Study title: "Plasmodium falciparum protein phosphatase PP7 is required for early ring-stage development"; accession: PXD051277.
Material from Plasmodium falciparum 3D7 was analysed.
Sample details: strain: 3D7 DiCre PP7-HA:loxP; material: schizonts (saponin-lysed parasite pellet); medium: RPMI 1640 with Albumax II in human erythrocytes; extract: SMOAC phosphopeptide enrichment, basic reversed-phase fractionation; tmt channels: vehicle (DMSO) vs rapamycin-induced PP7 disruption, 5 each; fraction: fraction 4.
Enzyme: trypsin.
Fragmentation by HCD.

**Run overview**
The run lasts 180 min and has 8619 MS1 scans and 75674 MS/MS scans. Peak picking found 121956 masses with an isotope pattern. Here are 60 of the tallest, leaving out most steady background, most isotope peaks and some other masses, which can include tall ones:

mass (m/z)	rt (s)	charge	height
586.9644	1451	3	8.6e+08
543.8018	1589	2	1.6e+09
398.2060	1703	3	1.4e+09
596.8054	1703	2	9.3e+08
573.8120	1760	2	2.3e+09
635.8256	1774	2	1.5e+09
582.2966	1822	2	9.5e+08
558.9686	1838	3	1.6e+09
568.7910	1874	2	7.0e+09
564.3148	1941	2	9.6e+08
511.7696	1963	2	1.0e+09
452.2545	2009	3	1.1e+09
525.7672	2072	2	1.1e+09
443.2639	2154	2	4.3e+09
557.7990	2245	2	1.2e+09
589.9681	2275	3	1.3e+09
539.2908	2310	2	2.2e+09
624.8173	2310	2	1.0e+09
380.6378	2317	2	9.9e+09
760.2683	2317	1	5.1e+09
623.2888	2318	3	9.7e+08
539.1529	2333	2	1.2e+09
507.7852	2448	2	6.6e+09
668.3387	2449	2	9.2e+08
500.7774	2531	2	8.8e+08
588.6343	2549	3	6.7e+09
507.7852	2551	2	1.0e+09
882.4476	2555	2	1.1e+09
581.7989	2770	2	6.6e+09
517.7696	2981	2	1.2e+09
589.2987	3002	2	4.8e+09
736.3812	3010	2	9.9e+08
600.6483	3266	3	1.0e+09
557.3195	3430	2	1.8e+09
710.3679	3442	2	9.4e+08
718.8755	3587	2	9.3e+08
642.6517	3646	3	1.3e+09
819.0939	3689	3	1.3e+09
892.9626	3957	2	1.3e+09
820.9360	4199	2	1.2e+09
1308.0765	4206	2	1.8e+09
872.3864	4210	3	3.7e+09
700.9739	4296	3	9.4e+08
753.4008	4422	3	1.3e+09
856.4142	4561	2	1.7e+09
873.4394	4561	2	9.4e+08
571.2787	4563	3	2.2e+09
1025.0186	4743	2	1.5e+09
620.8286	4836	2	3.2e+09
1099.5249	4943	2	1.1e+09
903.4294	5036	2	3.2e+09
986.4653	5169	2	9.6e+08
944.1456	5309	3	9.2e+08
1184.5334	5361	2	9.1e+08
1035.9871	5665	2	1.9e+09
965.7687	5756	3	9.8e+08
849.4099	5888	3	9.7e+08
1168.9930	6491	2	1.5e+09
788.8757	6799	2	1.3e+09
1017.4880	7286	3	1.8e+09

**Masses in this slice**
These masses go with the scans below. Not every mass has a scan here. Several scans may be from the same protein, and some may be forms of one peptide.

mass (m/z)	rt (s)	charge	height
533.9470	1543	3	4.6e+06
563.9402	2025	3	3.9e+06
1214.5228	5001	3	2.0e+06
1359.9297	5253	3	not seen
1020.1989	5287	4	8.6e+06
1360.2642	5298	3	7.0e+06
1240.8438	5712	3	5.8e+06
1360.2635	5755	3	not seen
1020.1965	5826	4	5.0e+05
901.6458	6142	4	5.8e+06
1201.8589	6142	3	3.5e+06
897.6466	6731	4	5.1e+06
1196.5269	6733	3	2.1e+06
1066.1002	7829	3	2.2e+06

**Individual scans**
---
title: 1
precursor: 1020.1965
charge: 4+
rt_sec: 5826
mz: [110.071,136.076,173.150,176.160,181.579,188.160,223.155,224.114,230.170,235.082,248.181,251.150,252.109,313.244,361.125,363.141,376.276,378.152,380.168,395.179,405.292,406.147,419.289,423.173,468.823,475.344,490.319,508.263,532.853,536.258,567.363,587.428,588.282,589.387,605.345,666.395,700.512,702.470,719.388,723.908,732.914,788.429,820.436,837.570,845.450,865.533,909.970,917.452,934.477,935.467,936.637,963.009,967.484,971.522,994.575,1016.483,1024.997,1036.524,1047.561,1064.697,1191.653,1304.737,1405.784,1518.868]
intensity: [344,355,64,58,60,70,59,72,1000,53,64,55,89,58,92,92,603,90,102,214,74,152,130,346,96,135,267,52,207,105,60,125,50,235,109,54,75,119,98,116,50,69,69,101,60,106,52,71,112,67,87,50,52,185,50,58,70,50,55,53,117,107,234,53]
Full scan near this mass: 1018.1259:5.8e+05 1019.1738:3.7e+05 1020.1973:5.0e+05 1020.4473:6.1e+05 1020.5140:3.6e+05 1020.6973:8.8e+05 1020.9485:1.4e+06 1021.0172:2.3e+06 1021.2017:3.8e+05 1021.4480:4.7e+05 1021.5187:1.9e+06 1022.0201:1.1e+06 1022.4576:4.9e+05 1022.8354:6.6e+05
Fragment matches: 376.28 (y1), 490.32 (y2), 605.35 (y3), 719.39 (y4), 820.44 (y5), 934.48 (y6), 1047.56 (y7), 587.43 (b1), 700.51 (b2), 837.57 (b3), 419.29 (b3 2+), 936.64 (b4), 468.82 (b4 2+), 1064.70 (b5), 532.85 (b5 2+), 917.45 (y6-NH3), 567.36 (b6-H3PO4 2+), 732.91 (b9-H3PO4 2+), 1016.48 (b13-H2O 2+), 110.07 (H immonium), 136.08 (Y immonium), 230.17 (cleaved tag)
Best candidate: [TMT6plex]-K[TMT6plex]IHVQS[Phospho]SEDENEDDEEYDSY[Phospho]INTNDNK[TMT6plex]
Est. probability: 35%
Runners-up: [TMT6plex]-K[TMT6plex]IHVQS[Phospho]SEDENEDDEEY[Phospho]DSYINTNDNK[TMT6plex] - 25%; [TMT6plex]-K[TMT6plex]IHVQS[Phospho]SEDENEDDEEYDS[Phospho]YINTNDNK[TMT6plex] - 20%; [TMT6plex]-K[TMT6plex]IHVQS[Phospho]S[Phospho]EDENEDDEEYDSYINTNDNK[TMT6plex] - 10%
Source protein: Uncharacterized protein (PF3D7_0609700, C6KSU4)

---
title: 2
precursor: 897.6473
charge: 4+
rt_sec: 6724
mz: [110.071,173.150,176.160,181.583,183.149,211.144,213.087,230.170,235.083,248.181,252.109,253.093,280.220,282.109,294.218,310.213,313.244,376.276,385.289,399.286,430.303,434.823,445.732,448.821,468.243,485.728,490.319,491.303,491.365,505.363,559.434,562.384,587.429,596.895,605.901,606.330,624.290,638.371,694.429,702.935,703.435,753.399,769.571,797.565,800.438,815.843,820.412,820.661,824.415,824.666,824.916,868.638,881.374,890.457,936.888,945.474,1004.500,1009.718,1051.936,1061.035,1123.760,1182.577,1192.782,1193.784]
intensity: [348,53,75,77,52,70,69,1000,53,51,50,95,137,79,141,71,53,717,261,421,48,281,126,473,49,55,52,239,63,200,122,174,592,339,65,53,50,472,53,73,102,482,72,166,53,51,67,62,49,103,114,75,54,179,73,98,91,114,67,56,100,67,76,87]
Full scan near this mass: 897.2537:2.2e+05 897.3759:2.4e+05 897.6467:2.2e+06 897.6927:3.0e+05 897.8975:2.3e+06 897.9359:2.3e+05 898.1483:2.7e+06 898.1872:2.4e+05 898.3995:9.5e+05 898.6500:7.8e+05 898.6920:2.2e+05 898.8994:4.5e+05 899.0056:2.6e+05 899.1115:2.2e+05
Fragment matches: 376.28 (y1), 491.30 (y2), 638.37 (y3), 753.40 (y4), 890.46 (y5), 445.73 (y5 2+), 1004.50 (y6), 587.43 (b1), 294.22 (b1 2+), 797.57 (b3), 399.29 (b3 2+), 448.82 (b4 2+), 1009.72 (b5), 505.36 (b5 2+), 1123.76 (b6), 562.38 (b6 2+), 1192.78 (b7-H3PO4), 596.90 (b7-H3PO4 2+), 702.94 (b9-H3PO4 2+), 559.43 (a1), 769.57 (a3), 183.15 (int(PL-CO)), 211.14 (int(PL)), 213.09 (int(PD)), 252.11 (int(NH)), 253.09 (int(HD)), 310.21 (int(PLV)), 110.07 (H immonium), 230.17 (cleaved tag), 703.44 (b9-H3PO4 2+ isotope), 1193.78 (b7-H3PO4 isotope)
Best candidate: [TMT6plex]-K[TMT6plex]PLVINS[Phospho]PDENS[Phospho]ES[Phospho]DEMNHDFDK[TMT6plex]
Est. probability: 98%
Runners-up: nothing close
Source protein: Uncharacterized protein (PF3D7_0609700, C6KSU4)

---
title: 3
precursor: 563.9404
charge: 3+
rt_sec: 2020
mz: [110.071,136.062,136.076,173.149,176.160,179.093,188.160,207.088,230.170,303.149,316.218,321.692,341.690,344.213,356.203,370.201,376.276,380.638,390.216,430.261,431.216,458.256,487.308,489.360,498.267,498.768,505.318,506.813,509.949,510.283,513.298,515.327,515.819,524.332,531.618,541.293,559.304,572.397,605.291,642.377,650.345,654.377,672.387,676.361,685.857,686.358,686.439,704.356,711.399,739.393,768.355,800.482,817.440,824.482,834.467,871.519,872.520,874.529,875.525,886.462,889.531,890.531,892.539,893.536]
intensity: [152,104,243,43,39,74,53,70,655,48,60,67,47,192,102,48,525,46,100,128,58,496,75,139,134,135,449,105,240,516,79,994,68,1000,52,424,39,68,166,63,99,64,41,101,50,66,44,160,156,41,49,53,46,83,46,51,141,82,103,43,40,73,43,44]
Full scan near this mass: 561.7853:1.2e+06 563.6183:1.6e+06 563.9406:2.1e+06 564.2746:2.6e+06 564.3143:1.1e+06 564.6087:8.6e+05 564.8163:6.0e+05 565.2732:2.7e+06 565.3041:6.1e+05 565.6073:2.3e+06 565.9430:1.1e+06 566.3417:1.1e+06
Fragment matches: 376.28 (y1), 505.32 (y2), 642.38 (y3), 321.69 (y3 2+), 344.21 (b1), 458.26 (b2), 605.29 (b3), 768.36 (b4), 487.31 (y2-H2O), 711.40 (y4-H3PO4), 356.20 (y4-H3PO4 2+), 824.48 (y5-H3PO4), 541.29 (b3-CH4SO), 704.36 (b4-CH4SO), 817.44 (b5-CH4SO), 316.22 (a1), 430.26 (a2), 110.07 (H immonium), 136.08 (Y immonium), 230.17 (cleaved tag)
Best candidate: [TMT6plex]-NNM[Oxidation]YIS[Phospho]HEK[TMT6plex]
Est. probability: 99%
Runners-up: nothing close
Source protein: Uncharacterized protein (PF3D7_0609700, C6KSU4)

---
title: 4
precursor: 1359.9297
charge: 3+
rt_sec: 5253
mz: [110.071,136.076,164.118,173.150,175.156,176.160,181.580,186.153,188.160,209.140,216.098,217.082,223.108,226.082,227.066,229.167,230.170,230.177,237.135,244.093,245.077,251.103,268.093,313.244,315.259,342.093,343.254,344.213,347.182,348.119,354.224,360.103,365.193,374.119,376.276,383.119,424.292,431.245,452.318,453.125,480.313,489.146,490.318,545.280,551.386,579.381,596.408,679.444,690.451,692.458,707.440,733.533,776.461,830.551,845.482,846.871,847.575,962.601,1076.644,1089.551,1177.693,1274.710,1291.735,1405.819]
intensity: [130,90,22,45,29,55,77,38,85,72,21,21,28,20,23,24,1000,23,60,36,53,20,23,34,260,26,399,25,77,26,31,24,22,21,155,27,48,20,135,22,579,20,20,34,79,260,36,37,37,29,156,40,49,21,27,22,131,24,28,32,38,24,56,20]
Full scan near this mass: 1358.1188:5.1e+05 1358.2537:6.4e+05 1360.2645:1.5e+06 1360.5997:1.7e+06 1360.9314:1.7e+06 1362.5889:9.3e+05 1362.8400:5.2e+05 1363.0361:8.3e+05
Fragment matches: 376.28 (y1), 733.53 (y2), 847.58 (y3), 424.29 (y3 2+), 962.60 (y4), 1076.64 (y5), 1177.69 (y6), 1291.74 (y7), 343.25 (b1), 480.31 (b2), 579.38 (b3), 707.44 (b4), 354.22 (b4 2+), 830.55 (y3-NH3), 1274.71 (y7-NH3), 776.46 (b5-H3PO4), 315.26 (a1), 452.32 (a2), 551.39 (a3), 679.44 (a4), 209.14 (int(HV-CO)), 216.10 (int(NT)), 217.08 (int(SE)), 226.08 (int(EN-H2O)), 227.07 (int(ED-H2O)), 237.14 (int(HV)), 244.09 (int(EN)), 245.08 (int(ED)), 342.09 (int(EDD-H2O)), 360.10 (int(EDD)), 365.19 (int(HVQ)), 374.12 (int(EDE)), 489.15 (int(EDDE)), 110.07 (H immonium), 136.08 (Y immonium), 230.17 (cleaved tag)
Best candidate: [TMT6plex]-IHVQS[Phospho]SEDENEDDEEYDS[Phospho]YINTNDNK[TMT6plex]K[TMT6plex]
Est. probability: 20%
Runners-up: [TMT6plex]-IHVQS[Phospho]S[Phospho]EDENEDDEEYDSYINTNDNK[TMT6plex]K[TMT6plex] - 20%; [TMT6plex]-IHVQS[Phospho]SEDENEDDEEY[Phospho]DSYINTNDNK[TMT6plex]K[TMT6plex] - 15%; [TMT6plex]-IHVQSS[Phospho]EDENEDDEEYDS[Phospho]YINTNDNK[TMT6plex]K[TMT6plex] - 10%
Source protein: Uncharacterized protein (PF3D7_0609700, C6KSU4), if the peptide is right

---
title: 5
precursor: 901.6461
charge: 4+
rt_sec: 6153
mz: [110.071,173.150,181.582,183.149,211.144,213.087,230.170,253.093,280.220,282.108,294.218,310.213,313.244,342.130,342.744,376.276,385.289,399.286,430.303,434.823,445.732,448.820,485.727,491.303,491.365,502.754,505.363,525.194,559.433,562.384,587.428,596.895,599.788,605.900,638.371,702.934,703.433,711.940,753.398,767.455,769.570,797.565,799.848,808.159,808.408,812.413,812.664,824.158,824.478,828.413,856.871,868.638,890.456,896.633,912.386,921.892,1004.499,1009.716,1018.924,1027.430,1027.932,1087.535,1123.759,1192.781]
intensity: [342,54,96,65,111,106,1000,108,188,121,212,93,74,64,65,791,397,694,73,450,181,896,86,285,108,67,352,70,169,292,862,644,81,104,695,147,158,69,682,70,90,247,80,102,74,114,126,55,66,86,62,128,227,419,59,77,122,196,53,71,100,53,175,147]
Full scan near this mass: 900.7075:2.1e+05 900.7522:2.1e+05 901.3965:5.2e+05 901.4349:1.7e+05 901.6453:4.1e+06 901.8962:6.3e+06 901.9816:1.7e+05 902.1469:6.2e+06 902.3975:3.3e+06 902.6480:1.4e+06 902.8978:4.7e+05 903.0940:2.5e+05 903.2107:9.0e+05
Relative to scan 2, the neutral mass is about 16.00 Da heavier. Recurring here: that scan's b6 2+, y1, y2, y3, y4, y5, y5 2+ and y6.
Fragment matches: 376.28 (y1), 491.30 (y2), 638.37 (y3), 753.40 (y4), 890.46 (y5), 445.73 (y5 2+), 1004.50 (y6), 502.75 (y6 2+), 587.43 (b1), 294.22 (b1 2+), 342.74 (b2 2+), 797.57 (b3), 399.29 (b3 2+), 896.63 (b4), 448.82 (b4 2+), 1009.72 (b5), 505.36 (b5 2+), 1123.76 (b6), 562.38 (b6 2+), 1087.54 (y7-CH4SO), 1192.78 (b7-H3PO4), 596.90 (b7-H3PO4 2+), 702.93 (b9-H3PO4 2+), 767.46 (b10-H3PO4 2+), 824.48 (b11-H3PO4 2+), 559.43 (a1), 769.57 (a3), 868.64 (a4), 183.15 (int(PL-CO)), 211.14 (int(PL)), 213.09 (int(PD)), 253.09 (int(HD)), 310.21 (int(PLV)), 342.13 (int(PDE)), 110.07 (H immonium), 230.17 (cleaved tag), 703.43 (b9-H3PO4 2+ isotope)
Best candidate: [TMT6plex]-K[TMT6plex]PLVINS[Phospho]PDENS[Phospho]ES[Phospho]DEM[Oxidation]NHDFDK[TMT6plex]
Est. probability: 98%
Runners-up: nothing close
Source protein: Uncharacterized protein (PF3D7_0609700, C6KSU4)

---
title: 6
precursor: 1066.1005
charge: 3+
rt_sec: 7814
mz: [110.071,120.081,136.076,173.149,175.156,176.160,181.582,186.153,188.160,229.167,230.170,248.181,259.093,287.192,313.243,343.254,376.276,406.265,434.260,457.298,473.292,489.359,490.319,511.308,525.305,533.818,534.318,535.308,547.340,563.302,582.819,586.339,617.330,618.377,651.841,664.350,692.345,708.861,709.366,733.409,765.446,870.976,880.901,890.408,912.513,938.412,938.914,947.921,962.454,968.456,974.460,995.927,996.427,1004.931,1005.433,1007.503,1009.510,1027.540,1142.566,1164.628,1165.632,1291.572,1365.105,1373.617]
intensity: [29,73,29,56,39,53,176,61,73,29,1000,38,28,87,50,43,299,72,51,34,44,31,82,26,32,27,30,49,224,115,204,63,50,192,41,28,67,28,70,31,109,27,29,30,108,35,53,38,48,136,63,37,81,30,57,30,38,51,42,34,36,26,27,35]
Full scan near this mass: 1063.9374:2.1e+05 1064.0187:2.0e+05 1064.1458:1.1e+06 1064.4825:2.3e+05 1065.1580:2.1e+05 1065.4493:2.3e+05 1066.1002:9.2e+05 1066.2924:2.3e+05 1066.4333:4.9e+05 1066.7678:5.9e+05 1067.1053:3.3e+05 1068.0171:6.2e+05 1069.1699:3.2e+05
Fragment matches: 376.28 (y1), 490.32 (y2), 547.34 (y3), 618.38 (y4), 765.45 (y5), 912.51 (y6), 1027.54 (y7), 1142.57 (y8), 287.19 (b1), 434.26 (b2), 563.30 (b3), 692.35 (b4), 525.31 (b5 2+), 1164.63 (b6), 582.82 (b6 2+), 473.29 (y2-NH3), 617.33 (b7-H3PO4 2+), 406.27 (a2), 535.31 (a3), 664.35 (a4), 259.09 (int(EE)), 120.08 (F immonium), 230.17 (cleaved tag), 1165.63 (b6 isotope)
Best candidate: [TMT6plex]-GFEEK[TMT6plex]DS[Phospho]S[Phospho]NS[Phospho]C[Carbamidomethyl]DDDFFAGNK[TMT6plex]
Est. probability: 99%
Runners-up: nothing close
Source protein: Uncharacterized protein (PF3D7_0609700, C6KSU4)

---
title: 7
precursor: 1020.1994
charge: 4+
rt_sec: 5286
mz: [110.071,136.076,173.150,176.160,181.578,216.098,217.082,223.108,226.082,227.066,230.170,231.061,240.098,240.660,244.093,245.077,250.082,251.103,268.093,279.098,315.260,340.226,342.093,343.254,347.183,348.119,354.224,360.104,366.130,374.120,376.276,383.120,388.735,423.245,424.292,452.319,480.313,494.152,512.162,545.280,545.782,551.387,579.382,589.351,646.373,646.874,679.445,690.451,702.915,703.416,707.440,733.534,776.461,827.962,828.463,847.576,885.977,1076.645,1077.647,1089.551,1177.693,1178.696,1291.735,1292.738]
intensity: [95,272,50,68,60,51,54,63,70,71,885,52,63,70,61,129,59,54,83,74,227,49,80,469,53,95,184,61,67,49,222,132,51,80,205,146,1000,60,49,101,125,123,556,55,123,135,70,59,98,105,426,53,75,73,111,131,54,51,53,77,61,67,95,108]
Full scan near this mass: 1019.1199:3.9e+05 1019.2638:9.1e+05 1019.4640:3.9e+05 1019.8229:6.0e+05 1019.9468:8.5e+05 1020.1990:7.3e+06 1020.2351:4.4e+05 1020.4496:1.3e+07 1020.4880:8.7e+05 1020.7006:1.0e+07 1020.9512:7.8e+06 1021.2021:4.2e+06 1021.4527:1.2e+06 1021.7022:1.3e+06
Fragment matches: 376.28 (y1), 733.53 (y2), 847.58 (y3), 424.29 (y3 2+), 1076.65 (y5), 1177.69 (y6), 589.35 (y6 2+), 1291.74 (y7), 646.37 (y7 2+), 702.92 (y8 2+), 827.96 (y10 2+), 343.25 (b1), 480.31 (b2), 240.66 (b2 2+), 579.38 (b3), 707.44 (b4), 354.22 (b4 2+), 776.46 (b5-H3PO4), 388.74 (b5-H3PO4 2+), 315.26 (a1), 452.32 (a2), 551.39 (a3), 679.45 (a4), 216.10 (int(NT)), 217.08 (int(ED-CO)), 223.11 (int(SY-CO)), 226.08 (int(EN-H2O)), 227.07 (int(ED-H2O)), 231.06 (int(DD)), 244.09 (int(EN)), 245.08 (int(ED)), 251.10 (int(SY)), 279.10 (int(YD)), 342.09 (int(EDD-H2O)), 348.12 (int(YDS-H2O)), 360.10 (int(EDD)), 366.13 (int(YDS)), 374.12 (int(EDE)), 110.07 (H immonium), 136.08 (Y immonium), 230.17 (cleaved tag), 646.87 (y7 2+ isotope), 703.42 (y8 2+ isotope), 828.46 (y10 2+ isotope), 1077.65 (y5 isotope), 1178.70 (y6 isotope), 1292.74 (y7 isotope)
Best candidate: [TMT6plex]-IHVQS[Phospho]S[Phospho]EDENEDDEEYDSYINTNDNK[TMT6plex]K[TMT6plex]
Est. probability: 70%
Runners-up: [TMT6plex]-IHVQS[Phospho]SEDENEDDEEY[Phospho]DSYINTNDNK[TMT6plex]K[TMT6plex] - 20%
Source protein: Uncharacterized protein (PF3D7_0609700, C6KSU4)

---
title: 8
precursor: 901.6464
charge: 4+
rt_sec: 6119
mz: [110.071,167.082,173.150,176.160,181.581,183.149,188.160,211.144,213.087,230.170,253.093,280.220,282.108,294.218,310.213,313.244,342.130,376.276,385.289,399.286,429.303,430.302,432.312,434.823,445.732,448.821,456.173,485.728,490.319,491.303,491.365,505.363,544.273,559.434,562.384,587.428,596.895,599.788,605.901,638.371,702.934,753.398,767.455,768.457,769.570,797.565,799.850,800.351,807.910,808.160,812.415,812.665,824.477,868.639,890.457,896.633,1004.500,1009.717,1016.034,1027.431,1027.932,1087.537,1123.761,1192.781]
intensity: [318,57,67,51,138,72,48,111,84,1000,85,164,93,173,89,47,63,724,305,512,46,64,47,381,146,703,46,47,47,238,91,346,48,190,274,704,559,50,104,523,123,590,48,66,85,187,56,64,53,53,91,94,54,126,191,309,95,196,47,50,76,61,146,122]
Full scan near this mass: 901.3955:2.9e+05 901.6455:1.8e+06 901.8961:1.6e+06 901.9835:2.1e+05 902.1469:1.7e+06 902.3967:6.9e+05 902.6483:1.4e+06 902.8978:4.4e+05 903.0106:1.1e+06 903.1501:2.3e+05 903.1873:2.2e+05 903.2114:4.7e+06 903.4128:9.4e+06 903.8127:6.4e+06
Same precursor as scan 5. Shared peaks include scan 5's b6 2+, y1, y2, y3, y4, y5, y5 2+ and y6.
Fragment matches: 376.28 (y1), 491.30 (y2), 638.37 (y3), 753.40 (y4), 890.46 (y5), 445.73 (y5 2+), 1004.50 (y6), 587.43 (b1), 294.22 (b1 2+), 797.57 (b3), 399.29 (b3 2+), 896.63 (b4), 448.82 (b4 2+), 1009.72 (b5), 505.36 (b5 2+), 1123.76 (b6), 562.38 (b6 2+), 1087.54 (y7-CH4SO), 1192.78 (b7-H3PO4), 596.90 (b7-H3PO4 2+), 702.93 (b9-H3PO4 2+), 767.46 (b10-H3PO4 2+), 824.48 (b11-H3PO4 2+), 559.43 (a1), 769.57 (a3), 868.64 (a4), 183.15 (int(PL-CO)), 211.14 (int(PL)), 213.09 (int(PD)), 253.09 (int(HD)), 310.21 (int(PLV)), 342.13 (int(PDE)), 456.17 (int(PDEN)), 110.07 (H immonium), 230.17 (cleaved tag)
Best candidate: [TMT6plex]-K[TMT6plex]PLVINS[Phospho]PDENS[Phospho]ES[Phospho]DEM[Oxidation]NHDFDK[TMT6plex]
Est. probability: 98%
Runners-up: nothing close
Source protein: Uncharacterized protein (PF3D7_0609700, C6KSU4)

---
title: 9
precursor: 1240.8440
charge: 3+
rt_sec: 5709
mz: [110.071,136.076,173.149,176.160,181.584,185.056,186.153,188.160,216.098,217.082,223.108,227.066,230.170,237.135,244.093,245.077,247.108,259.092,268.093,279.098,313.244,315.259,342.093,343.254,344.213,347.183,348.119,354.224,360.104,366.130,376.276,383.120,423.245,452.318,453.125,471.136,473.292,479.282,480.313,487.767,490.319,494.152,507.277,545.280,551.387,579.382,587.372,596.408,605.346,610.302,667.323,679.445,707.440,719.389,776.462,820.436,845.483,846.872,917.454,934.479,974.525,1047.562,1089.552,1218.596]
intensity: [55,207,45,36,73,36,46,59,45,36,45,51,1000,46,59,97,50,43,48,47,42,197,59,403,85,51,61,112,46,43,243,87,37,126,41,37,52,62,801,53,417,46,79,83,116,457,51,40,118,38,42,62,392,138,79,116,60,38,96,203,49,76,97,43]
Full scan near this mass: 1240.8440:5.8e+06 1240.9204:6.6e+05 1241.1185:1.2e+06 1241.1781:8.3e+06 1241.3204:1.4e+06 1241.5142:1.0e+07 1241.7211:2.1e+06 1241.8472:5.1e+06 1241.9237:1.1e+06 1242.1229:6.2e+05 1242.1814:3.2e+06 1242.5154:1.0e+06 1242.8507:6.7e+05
Fragment matches: 376.28 (y1), 490.32 (y2), 605.35 (y3), 719.39 (y4), 820.44 (y5), 934.48 (y6), 1047.56 (y7), 343.25 (b1), 480.31 (b2), 579.38 (b3), 707.44 (b4), 354.22 (b4 2+), 473.29 (y2-NH3), 917.45 (y6-NH3), 776.46 (b5-H2O), 315.26 (a1), 452.32 (a2), 551.39 (a3), 679.45 (a4), 216.10 (int(QS)), 217.08 (int(ED-CO)), 227.07 (int(ED-H2O)), 237.14 (int(HV)), 244.09 (int(EN)), 245.08 (int(ED)), 259.09 (int(EE)), 279.10 (int(YD)), 342.09 (int(EDD-H2O)), 360.10 (int(EDD)), 110.07 (H immonium), 136.08 (Y immonium), 230.17 (cleaved tag)
Best candidate: [TMT6plex]-IHVQSS[Phospho]EDENEDDEEYDS[Phospho]YINTNDNK[TMT6plex]
Est. probability: 20%
Runners-up: [TMT6plex]-IHVQS[Phospho]SEDENEDDEEYDS[Phospho]YINTNDNK[TMT6plex] - 15%; [TMT6plex]-IHVQS[Phospho]S[Phospho]EDENEDDEEYDSYINTNDNK[TMT6plex] - 10%; [TMT6plex]-IHVQSSEDENEDDEEY[Phospho]DS[Phospho]YINTNDNK[TMT6plex] - 10%
Source protein: Uncharacterized protein (PF3D7_0609700, C6KSU4), if the peptide is right

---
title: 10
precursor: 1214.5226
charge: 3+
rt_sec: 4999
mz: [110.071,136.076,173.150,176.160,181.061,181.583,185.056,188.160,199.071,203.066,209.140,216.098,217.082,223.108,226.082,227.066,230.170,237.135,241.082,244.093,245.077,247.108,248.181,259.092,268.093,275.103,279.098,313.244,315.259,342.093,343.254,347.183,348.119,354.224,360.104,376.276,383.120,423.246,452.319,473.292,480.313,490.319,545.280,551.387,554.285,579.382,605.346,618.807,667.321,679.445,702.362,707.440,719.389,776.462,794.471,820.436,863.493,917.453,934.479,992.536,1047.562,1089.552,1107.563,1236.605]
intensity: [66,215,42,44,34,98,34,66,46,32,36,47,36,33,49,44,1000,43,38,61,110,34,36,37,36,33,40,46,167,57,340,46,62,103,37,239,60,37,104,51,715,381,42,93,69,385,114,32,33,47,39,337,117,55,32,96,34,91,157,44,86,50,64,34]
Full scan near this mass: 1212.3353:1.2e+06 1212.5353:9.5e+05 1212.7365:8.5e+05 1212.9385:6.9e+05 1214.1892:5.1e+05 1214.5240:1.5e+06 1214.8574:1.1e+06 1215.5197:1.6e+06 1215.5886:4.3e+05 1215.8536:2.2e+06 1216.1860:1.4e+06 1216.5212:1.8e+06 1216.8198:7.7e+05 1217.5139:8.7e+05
Fragment matches: 376.28 (y1), 490.32 (y2), 605.35 (y3), 719.39 (y4), 820.44 (y5), 934.48 (y6), 1047.56 (y7), 343.25 (b1), 480.31 (b2), 579.38 (b3), 707.44 (b4), 354.22 (b4 2+), 794.47 (b5), 473.29 (y2-NH3), 702.36 (y4-NH3), 917.45 (y6-NH3), 776.46 (b5-H2O), 863.49 (b6-H3PO4), 992.54 (b7-H3PO4), 1107.56 (b8-H3PO4), 554.29 (b8-H3PO4 2+), 1236.61 (b9-H3PO4), 618.81 (b9-H3PO4 2+), 315.26 (a1), 452.32 (a2), 551.39 (a3), 679.45 (a4), 185.06 (int(DS-H2O)), 203.07 (int(DS)), 209.14 (int(HV-CO)), 216.10 (int(QS)), 217.08 (int(ED-CO)), 226.08 (int(EN-H2O)), 227.07 (int(ED-H2O)), 237.14 (int(HV)), 241.08 (int(EE-H2O)), 244.09 (int(EN)), 245.08 (int(ED)), 259.09 (int(EE)), 279.10 (int(YD)), 342.09 (int(EDD-H2O)), 360.10 (int(EDD)), 110.07 (H immonium), 136.08 (Y immonium), 230.17 (cleaved tag)
Best candidate: [TMT6plex]-IHVQSS[Phospho]EDENEDDEEYDSYINTNDNK[TMT6plex] with an M+1 precursor
Est. probability: 85%
Runners-up: [TMT6plex]-IHVQS[Phospho]SEDENEDDEEYDSYINTNDNK[TMT6plex] with an M+1 precursor - 10%
Source protein: Uncharacterized protein (PF3D7_0609700, C6KSU4)

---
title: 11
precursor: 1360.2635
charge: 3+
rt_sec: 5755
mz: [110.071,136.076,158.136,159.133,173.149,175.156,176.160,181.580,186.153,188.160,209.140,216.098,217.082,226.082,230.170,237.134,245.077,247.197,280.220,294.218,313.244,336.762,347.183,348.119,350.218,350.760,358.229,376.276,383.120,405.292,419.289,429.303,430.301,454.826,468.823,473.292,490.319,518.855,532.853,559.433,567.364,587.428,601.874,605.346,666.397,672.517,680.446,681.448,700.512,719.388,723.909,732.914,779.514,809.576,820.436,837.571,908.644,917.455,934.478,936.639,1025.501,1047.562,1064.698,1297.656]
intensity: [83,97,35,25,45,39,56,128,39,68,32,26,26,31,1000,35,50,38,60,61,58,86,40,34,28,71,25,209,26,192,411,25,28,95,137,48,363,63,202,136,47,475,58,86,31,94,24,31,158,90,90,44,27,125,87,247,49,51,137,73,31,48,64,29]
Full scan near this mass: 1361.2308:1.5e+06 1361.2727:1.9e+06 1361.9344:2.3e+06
Fragment matches: 376.28 (y1), 490.32 (y2), 605.35 (y3), 719.39 (y4), 820.44 (y5), 934.48 (y6), 1047.56 (y7), 1297.66 (y9), 587.43 (b1), 294.22 (b1 2+), 700.51 (b2), 350.76 (b2 2+), 837.57 (b3), 419.29 (b3 2+), 936.64 (b4), 468.82 (b4 2+), 1064.70 (b5), 532.85 (b5 2+), 473.29 (y2-NH3), 917.46 (y6-NH3), 567.36 (b6-H3PO4 2+), 732.91 (b9-H3PO4 2+), 559.43 (a1), 672.52 (a2), 809.58 (a3), 908.64 (a4), 209.14 (int(HV-CO)), 216.10 (int(NT)), 217.08 (int(SE)), 237.13 (int(HV)), 245.08 (int(ED)), 350.22 (int(IHV)), 110.07 (H immonium), 136.08 (Y immonium), 230.17 (cleaved tag)
Best candidate: [TMT6plex]-K[TMT6plex]IHVQS[Phospho]SEDENEDDEEY[Phospho]DSYINTNDNK[TMT6plex] with an M+1 precursor
Est. probability: 65%
Runners-up: [TMT6plex]-K[TMT6plex]IHVQS[Phospho]SEDENEDDEEYDS[Phospho]YINTNDNK[TMT6plex] with an M+1 precursor - 15%; [TMT6plex]-K[TMT6plex]IHVQSS[Phospho]EDENEDDEEY[Phospho]DSYINTNDNK[TMT6plex] with an M+1 precursor - 5%; [TMT6plex]-K[TMT6plex]IHVQS[Phospho]S[Phospho]EDENEDDEEYDSYINTNDNK[TMT6plex] with an M+1 precursor - 5%
Source protein: Uncharacterized protein (PF3D7_0609700, C6KSU4)

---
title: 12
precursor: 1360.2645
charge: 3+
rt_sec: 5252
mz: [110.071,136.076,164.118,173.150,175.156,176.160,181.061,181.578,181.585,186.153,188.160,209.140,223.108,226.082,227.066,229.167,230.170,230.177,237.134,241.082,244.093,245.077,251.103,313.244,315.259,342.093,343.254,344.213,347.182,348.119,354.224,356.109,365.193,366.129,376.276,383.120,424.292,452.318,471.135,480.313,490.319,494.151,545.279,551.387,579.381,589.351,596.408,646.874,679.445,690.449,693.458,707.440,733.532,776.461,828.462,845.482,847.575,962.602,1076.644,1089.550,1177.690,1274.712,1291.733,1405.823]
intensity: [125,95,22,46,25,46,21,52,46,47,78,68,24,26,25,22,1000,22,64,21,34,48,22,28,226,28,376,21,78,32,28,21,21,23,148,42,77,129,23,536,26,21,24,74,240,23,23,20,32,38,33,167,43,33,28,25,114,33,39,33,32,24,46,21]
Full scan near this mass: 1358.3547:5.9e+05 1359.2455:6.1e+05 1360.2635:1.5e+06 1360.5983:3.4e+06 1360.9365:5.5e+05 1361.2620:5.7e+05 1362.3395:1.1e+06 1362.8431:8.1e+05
Fragment matches: 376.28 (y1), 733.53 (y2), 847.58 (y3), 424.29 (y3 2+), 962.60 (y4), 1076.64 (y5), 1177.69 (y6), 589.35 (y6 2+), 1291.73 (y7), 343.25 (b1), 480.31 (b2), 579.38 (b3), 707.44 (b4), 354.22 (b4 2+), 1274.71 (y7-NH3), 776.46 (b5-H3PO4), 315.26 (a1), 452.32 (a2), 551.39 (a3), 679.45 (a4), 209.14 (int(HV-CO)), 223.11 (int(SY-CO)), 226.08 (int(EN-H2O)), 227.07 (int(ED-H2O)), 237.13 (int(HV)), 244.09 (int(EN)), 245.08 (int(ED)), 251.10 (int(SY)), 348.12 (int(YDS-H2O)), 365.19 (int(HVQ)), 366.13 (int(YDS)), 110.07 (H immonium), 136.08 (Y immonium), 230.17 (cleaved tag)
Best candidate: [TMT6plex]-IHVQS[Phospho]S[Phospho]EDENEDDEEYDSYINTNDNK[TMT6plex]K[TMT6plex] with an M+1 precursor
Est. probability: 15%
Runners-up: [TMT6plex]-IHVQS[Phospho]SEDENEDDEEYDS[Phospho]YINTNDNK[TMT6plex]K[TMT6plex] with an M+1 precursor - 15%; [TMT6plex]-IHVQSS[Phospho]EDENEDDEEYDS[Phospho]YINTNDNK[TMT6plex]K[TMT6plex] with an M+1 precursor - 15%; [TMT6plex]-IHVQSS[Phospho]EDENEDDEEY[Phospho]DSYINTNDNK[TMT6plex]K[TMT6plex] with an M+1 precursor - 10%
Source protein: Uncharacterized protein (PF3D7_0609700, C6KSU4), if the peptide is right

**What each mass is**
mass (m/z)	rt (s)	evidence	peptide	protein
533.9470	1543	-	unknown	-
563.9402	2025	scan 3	[TMT6plex]-NNM[Oxidation]YIS[Phospho]HEK[TMT6plex]	Uncharacterized protein (C6KSU4)
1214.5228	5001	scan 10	[TMT6plex]-IHVQSS[Phospho]EDENEDDEEYDSYINTNDNK[TMT6plex] with an M+1 precursor (site uncertain)	Uncharacterized protein (C6KSU4)
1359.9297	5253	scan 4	[TMT6plex]-IHVQS[Phospho]SEDENEDDEEYDS[Phospho]YINTNDNK[TMT6plex]K[TMT6plex] (only a guess)	Uncharacterized protein (C6KSU4), if the peptide is right
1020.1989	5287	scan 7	[TMT6plex]-IHVQS[Phospho]S[Phospho]EDENEDDEEYDSYINTNDNK[TMT6plex]K[TMT6plex] (site uncertain)	Uncharacterized protein (C6KSU4)
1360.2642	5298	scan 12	[TMT6plex]-IHVQS[Phospho]S[Phospho]EDENEDDEEYDSYINTNDNK[TMT6plex]K[TMT6plex] with an M+1 precursor (only a guess)	Uncharacterized protein (C6KSU4), if the peptide is right
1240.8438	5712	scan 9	[TMT6plex]-IHVQSS[Phospho]EDENEDDEEYDS[Phospho]YINTNDNK[TMT6plex] (only a guess)	Uncharacterized protein (C6KSU4), if the peptide is right
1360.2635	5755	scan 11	[TMT6plex]-K[TMT6plex]IHVQS[Phospho]SEDENEDDEEY[Phospho]DSYINTNDNK[TMT6plex] with an M+1 precursor (site uncertain)	Uncharacterized protein (C6KSU4)
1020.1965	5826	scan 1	[TMT6plex]-K[TMT6plex]IHVQS[Phospho]SEDENEDDEEYDSY[Phospho]INTNDNK[TMT6plex] (site uncertain)	Uncharacterized protein (C6KSU4)
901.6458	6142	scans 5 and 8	[TMT6plex]-K[TMT6plex]PLVINS[Phospho]PDENS[Phospho]ES[Phospho]DEM[Oxidation]NHDFDK[TMT6plex]	Uncharacterized protein (C6KSU4)
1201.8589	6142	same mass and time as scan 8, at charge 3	[TMT6plex]-K[TMT6plex]PLVINS[Phospho]PDENS[Phospho]ES[Phospho]DEM[Oxidation]NHDFDK[TMT6plex]	Uncharacterized protein (C6KSU4)
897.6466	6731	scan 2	[TMT6plex]-K[TMT6plex]PLVINS[Phospho]PDENS[Phospho]ES[Phospho]DEMNHDFDK[TMT6plex]	Uncharacterized protein (C6KSU4)
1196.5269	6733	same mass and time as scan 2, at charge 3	[TMT6plex]-K[TMT6plex]PLVINS[Phospho]PDENS[Phospho]ES[Phospho]DEMNHDFDK[TMT6plex]	Uncharacterized protein (C6KSU4)
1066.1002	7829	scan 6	[TMT6plex]-GFEEK[TMT6plex]DS[Phospho]S[Phospho]NS[Phospho]C[Carbamidomethyl]DDDFFAGNK[TMT6plex]	Uncharacterized protein (C6KSU4)

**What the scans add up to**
- Scans 1, 2, 3, 5, 6, 7, 8, 10 and 11: 6 peptides of Uncharacterized protein (PF3D7_0609700, C6KSU4). These scans cover residues 208-235, 520-542, 561-569 and 685-704 of its 1901 residues. Scans 4, 9 and 12 may belong here too.